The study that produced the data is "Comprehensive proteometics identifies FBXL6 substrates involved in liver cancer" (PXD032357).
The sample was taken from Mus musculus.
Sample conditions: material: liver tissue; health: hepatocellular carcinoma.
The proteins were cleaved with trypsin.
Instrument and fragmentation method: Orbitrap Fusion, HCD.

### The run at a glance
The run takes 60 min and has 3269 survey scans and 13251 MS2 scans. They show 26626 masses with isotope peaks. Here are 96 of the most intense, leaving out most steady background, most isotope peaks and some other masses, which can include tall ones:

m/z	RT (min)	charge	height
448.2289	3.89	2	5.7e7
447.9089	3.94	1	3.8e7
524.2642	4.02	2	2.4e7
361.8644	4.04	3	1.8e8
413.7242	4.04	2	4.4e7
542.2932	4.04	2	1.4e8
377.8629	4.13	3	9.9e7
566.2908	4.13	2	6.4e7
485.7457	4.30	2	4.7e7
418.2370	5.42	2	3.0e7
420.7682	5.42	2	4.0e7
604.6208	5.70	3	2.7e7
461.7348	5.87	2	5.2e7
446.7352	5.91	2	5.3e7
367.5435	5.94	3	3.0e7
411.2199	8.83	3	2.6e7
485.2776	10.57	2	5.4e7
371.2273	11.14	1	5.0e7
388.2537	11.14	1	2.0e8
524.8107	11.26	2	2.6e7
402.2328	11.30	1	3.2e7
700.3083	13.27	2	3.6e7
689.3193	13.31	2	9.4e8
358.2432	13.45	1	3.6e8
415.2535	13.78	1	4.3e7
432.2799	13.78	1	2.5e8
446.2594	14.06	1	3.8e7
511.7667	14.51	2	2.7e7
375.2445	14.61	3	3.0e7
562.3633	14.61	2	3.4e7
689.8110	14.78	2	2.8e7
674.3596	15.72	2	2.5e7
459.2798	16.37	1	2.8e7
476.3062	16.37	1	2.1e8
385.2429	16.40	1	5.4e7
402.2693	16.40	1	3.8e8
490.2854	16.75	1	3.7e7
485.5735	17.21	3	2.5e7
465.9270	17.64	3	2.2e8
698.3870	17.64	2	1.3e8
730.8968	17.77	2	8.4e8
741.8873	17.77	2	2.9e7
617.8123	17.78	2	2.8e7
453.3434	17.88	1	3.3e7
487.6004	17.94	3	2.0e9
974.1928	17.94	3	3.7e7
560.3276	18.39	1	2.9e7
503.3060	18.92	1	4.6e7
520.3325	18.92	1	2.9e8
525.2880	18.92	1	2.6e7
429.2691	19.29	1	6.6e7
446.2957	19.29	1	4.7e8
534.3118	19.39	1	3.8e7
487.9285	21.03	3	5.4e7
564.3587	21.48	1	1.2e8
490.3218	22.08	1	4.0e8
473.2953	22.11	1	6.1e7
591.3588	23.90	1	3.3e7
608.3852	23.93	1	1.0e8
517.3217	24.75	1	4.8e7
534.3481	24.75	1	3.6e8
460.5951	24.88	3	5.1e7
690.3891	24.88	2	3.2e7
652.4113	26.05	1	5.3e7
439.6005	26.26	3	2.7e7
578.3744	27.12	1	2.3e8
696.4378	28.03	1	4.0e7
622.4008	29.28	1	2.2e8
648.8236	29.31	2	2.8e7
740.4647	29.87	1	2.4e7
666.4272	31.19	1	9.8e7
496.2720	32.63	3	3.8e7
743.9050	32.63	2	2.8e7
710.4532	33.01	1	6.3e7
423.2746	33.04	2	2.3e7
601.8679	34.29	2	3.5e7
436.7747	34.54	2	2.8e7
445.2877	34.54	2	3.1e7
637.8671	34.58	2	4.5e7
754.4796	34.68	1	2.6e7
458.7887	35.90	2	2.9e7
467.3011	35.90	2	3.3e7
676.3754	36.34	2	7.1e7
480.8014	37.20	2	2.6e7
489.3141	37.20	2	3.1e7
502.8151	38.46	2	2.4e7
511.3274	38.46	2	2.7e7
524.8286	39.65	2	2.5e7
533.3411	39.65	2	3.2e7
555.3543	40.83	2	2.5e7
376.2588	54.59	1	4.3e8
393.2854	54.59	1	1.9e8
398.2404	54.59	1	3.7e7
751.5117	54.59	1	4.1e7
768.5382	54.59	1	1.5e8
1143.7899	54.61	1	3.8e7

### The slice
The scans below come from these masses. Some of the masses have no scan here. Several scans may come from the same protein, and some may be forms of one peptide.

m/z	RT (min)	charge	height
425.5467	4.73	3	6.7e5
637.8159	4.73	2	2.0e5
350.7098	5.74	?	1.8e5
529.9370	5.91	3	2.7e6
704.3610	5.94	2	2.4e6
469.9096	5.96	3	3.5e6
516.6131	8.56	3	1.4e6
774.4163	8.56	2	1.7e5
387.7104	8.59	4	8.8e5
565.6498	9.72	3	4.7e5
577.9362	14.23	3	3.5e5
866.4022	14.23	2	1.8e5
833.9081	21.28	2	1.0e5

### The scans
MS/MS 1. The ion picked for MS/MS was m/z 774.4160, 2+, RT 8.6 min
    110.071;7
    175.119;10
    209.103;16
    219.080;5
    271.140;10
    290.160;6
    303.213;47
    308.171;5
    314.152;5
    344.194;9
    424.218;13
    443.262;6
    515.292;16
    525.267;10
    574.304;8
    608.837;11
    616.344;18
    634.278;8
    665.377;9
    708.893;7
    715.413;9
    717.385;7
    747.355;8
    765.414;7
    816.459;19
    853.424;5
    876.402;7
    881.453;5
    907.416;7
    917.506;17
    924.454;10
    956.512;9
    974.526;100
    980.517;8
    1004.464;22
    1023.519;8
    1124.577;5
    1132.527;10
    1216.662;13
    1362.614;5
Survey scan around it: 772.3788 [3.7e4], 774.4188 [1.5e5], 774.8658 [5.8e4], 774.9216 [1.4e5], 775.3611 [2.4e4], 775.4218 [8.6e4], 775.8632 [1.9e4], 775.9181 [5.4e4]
Interpreted peaks:
  175.119 y1
  219.080 b2
  303.213 y2
  314.152 b3-H2O
  443.262 internal SLK[GG]
  515.292 y4
  574.304 b4
  608.837 y10 2+
  616.344 y5
  665.377 y11 2+
  708.893 y12 2+
  715.413 y6
  765.414 prec-H2O 2+
  816.459 y7
  917.506 y8
  956.512 y9-H2O
  974.526 y9
  1216.662 y10
Candidate: MSLK[GG]GTTVTPDKR (99%)

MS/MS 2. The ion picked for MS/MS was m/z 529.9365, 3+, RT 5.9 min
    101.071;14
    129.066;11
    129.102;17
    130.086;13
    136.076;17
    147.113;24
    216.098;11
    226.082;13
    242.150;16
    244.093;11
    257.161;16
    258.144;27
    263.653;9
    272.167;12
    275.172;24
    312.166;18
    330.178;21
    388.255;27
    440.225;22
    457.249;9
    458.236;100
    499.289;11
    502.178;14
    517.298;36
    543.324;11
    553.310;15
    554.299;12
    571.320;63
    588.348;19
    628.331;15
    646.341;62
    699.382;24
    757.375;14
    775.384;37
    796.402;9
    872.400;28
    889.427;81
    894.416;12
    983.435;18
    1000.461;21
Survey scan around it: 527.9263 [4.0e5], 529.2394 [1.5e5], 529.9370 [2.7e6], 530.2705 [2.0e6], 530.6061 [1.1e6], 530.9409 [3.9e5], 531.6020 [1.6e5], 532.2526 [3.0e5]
Interpreted peaks:
  101.071 imm. Q
  129.102 y1-H2O
  130.086 y1-NH3
  147.113 y1
  216.098 internal SQ
  226.082 internal NE-H2O
  242.150 internal QL
  244.093 internal NE
  257.161 y2-H2O
  258.144 y2-NH3
  275.172 y2
  312.166 b2-H2O
  330.178 b2
  388.255 y3
  440.225 b3-H2O
  458.236 b3
  499.289 y4-H2O
  502.178 internal NEEE
  517.298 y4
  543.324 a4
  553.310 b4-H2O
  554.299 b4-NH3
  571.320 b4
  628.331 y5-H2O
  646.341 y5
  699.382 b5
  757.375 y6-H2O
  775.384 y6
  796.402 b6-NH3
  872.400 y7-NH3
  889.427 y7
  1000.461 y8-NH3
Candidate: K[GG]SQLQNEEELQK (99%)

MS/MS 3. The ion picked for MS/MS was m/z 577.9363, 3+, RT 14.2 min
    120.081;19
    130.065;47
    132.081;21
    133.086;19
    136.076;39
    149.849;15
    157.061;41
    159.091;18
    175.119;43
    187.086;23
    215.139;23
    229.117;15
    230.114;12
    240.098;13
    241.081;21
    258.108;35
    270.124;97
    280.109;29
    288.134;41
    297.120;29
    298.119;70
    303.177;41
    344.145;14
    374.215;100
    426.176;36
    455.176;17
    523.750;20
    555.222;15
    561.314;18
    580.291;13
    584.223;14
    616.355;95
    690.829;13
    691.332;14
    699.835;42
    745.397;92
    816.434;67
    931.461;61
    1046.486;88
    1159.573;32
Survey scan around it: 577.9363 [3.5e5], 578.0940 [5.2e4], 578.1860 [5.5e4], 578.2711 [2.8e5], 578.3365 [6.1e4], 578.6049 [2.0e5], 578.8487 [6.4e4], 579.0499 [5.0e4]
Interpreted peaks:
  159.091 imm. W
  175.119 y1
  229.117 internal LD
  230.114 internal QE-CO
  240.098 internal QE-H2O
  258.108 internal QE
  288.134 a2
  298.119 b2-H2O
  303.177 y2
  344.145 internal LDD
  374.215 y3
  426.176 b3-H2O
  523.750 y8 2+
  555.222 b4-H2O
  580.291 y9 2+
  616.355 y4
  699.835 y11-H2O 2+
  745.397 y5
  816.434 y6
  931.461 y7
  1046.486 y8
  1159.573 y9
Candidate: EWQELDDAEK[GG]AQR (98%)

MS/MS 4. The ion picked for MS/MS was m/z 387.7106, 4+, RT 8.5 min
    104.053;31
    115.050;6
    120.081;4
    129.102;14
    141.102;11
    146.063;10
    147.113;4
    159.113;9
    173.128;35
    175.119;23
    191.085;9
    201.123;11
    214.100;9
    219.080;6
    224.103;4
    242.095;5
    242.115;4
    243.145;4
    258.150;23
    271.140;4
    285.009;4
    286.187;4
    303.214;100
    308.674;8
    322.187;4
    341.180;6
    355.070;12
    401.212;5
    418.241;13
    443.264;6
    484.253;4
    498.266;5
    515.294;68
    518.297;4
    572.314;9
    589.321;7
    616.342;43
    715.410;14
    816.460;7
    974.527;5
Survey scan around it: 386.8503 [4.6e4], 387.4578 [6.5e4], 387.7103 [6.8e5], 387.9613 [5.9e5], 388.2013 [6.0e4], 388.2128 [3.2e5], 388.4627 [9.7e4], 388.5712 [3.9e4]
The same neutral mass as scan 1, in a different charge state and at about the same time. Recurring here: scan 1's b2, y1, y2, y4, y5, y6, y7 and y9.
Interpreted peaks:
  104.053 imm. M
  173.128 internal SL-CO
  175.119 y1
  191.085 a2
  201.123 internal SL
  219.080 b2
  258.150 y4 2+
  286.187 y2-NH3
  303.214 y2
  308.674 y5 2+
  341.180 internal PDK
  401.212 y3-NH3
  418.241 y3
  443.264 internal SLK[GG]
  498.266 y4-NH3
  515.294 y4
  616.342 y5
  715.410 y6
  816.460 y7
  974.527 y9
Candidate: MSLK[GG]GTTVTPDKR (99%)

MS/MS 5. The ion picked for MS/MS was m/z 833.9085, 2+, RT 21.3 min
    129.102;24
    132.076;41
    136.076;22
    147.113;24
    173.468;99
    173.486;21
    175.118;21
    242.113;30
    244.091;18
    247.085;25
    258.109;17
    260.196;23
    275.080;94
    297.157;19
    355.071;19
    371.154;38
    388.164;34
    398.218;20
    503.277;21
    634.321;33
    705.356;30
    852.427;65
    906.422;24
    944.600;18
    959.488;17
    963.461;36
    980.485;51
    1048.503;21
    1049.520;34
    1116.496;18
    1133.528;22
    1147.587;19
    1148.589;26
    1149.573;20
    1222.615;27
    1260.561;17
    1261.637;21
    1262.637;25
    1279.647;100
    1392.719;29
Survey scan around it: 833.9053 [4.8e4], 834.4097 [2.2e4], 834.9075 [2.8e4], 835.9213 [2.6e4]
Interpreted peaks:
  129.102 y1-H2O
  147.113 y1
  244.091 internal NE
  247.085 a2
  260.196 y2
  275.080 b2
  388.164 b3
  503.277 y4
  634.321 y5
  705.356 y6
  852.427 y7
  963.461 y8-NH3
  980.485 y8
  1222.615 y9
  1260.561 b10-H2O
  1261.637 y10-H2O
  1262.637 y10-H2O isotope
  1279.647 y10
  1392.719 y11
Candidate: NC[Carbamidomethyl]IGK[GG]QFAMNELK (99%)

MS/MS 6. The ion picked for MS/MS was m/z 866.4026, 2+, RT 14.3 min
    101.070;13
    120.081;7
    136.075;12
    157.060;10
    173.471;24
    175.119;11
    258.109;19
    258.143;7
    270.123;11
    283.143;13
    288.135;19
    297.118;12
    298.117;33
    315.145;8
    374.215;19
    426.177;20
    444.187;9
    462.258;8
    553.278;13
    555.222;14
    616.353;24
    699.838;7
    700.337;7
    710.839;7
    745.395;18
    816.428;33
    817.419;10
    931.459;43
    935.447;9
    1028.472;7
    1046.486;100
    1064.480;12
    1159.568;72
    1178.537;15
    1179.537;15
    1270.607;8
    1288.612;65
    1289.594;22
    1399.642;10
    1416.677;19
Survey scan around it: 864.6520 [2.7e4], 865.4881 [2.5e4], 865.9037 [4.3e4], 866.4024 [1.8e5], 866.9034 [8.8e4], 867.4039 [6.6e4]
The same neutral mass as scan 3, in a different charge state and at about the same time. Recurring here: scan 3's y1, y3, y4, y5, y6, y7, y8 and y9.
Interpreted peaks:
  101.070 imm. Q
  175.119 y1
  258.109 internal QE
  288.135 a2
  298.117 b2-H2O
  315.145 internal WQ
  374.215 y3
  426.177 b3-H2O
  444.187 b3
  555.222 b4-H2O
  616.353 y4
  699.838 y11-H2O 2+
  700.337 y11-H2O 2+ isotope
  745.395 y5
  816.428 y6
  931.459 y7
  1028.472 y8-H2O
  1046.486 y8
  1159.568 y9
  1270.607 y10-H2O
  1288.612 y10
  1399.642 y11-NH3
  1416.677 y11
Candidate: EWQELDDAEK[GG]AQR (99%)

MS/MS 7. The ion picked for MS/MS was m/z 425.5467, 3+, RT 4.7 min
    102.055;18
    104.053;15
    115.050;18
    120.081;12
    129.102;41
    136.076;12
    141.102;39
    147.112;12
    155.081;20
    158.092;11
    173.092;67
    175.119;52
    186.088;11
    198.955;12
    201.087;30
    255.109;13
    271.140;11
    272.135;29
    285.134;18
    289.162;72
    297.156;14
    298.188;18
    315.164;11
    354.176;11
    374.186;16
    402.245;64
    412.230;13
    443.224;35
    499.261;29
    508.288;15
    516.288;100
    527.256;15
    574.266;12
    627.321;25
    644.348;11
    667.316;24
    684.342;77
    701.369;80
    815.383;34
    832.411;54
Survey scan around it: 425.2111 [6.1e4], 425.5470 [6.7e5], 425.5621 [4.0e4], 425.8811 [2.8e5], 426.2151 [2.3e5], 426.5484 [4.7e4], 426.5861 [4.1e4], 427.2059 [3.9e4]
Interpreted peaks:
  102.055 imm. E
  104.053 imm. M
  158.092 y1-NH3
  173.092 a2
  175.119 y1
  186.088 internal GQ
  201.087 b2
  272.135 y2-NH3
  289.162 y2
  374.186 internal K[GG]M
  402.245 y3
  443.224 b3
  499.261 y4-NH3
  516.288 y4
  574.266 b4
  627.321 y5-NH3
  644.348 y5
  684.342 y6-NH3
  701.369 y6
  815.383 y7-NH3
  832.411 y7
Candidate: AEK[GG]MGQNLNR (99%)

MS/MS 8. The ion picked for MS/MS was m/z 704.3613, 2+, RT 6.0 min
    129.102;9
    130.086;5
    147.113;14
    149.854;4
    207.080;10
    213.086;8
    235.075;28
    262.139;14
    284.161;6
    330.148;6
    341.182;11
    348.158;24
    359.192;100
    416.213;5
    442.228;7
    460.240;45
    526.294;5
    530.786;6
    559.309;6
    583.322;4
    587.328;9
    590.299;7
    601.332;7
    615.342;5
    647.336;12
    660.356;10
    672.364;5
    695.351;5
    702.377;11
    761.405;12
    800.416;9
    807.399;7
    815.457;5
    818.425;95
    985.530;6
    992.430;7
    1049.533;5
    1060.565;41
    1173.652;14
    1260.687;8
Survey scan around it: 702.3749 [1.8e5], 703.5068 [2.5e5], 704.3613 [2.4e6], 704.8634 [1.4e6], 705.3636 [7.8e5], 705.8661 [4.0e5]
Interpreted peaks:
  129.102 y1-H2O
  130.086 y1-NH3
  147.113 y1
  207.080 a2
  213.086 internal PD
  235.075 b2
  262.139 y2
  284.161 b3-CH4SO
  330.148 b3-H2O
  341.182 y3-H2O
  348.158 b3
  359.192 y3
  442.228 y4-H2O
  460.240 y4
  530.786 y9 2+
  559.309 y5
  583.322 b5-CH4SO
  587.328 y10 2+
  590.299 b4
  660.356 y6
  672.364 prec-CH4SO 2+
  695.351 prec-H2O 2+
  761.405 y7
  800.416 y8-H2O
  818.425 y8
  985.530 b9-CH4SO
  1049.533 b9
  1060.565 y9
  1173.652 y10
  1260.687 y11
Candidate: M[Oxidation]SLK[GG]GTTVTPDK (99%)

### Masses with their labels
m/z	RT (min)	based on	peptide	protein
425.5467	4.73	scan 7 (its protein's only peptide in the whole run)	AEK[GG]MGQNLNR	Ilk (rests on one peptide)
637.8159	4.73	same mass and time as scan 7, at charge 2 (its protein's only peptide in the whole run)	AEK[GG]MGQNLNR	Ilk (rests on one peptide)
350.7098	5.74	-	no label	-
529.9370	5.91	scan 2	K[GG]SQLQNEEELQK	Cyp4a14
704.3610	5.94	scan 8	M[Oxidation]SLK[GG]GTTVTPDK	Adrm1
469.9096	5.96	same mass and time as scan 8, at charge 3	M[Oxidation]SLK[GG]GTTVTPDK	Adrm1
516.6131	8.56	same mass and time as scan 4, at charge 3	MSLK[GG]GTTVTPDKR	Adrm1
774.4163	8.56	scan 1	MSLK[GG]GTTVTPDKR	Adrm1
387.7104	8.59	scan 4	MSLK[GG]GTTVTPDKR	Adrm1
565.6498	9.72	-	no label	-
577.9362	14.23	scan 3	EWQELDDAEK[GG]AQR	Psmd2
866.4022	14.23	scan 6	EWQELDDAEK[GG]AQR	Psmd2
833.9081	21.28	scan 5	NC[Carbamidomethyl]IGK[GG]QFAMNELK	Cyp4a14 (or a close relative)

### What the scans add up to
- Scans 1, 4 and 8: 2 peptides of Proteasomal ubiquitin receptor ADRM1 (Adrm1, Q9JKV1). These scans cover residues 31-43 of its 407 residues.
- Scans 2 and 5: 2 peptides of Cytochrome P450 4A14 (Cyp4a14, O35728). These scans cover residues 268-279 and 453-465 of its 507 residues. 1 of the peptides could also come from a close relative.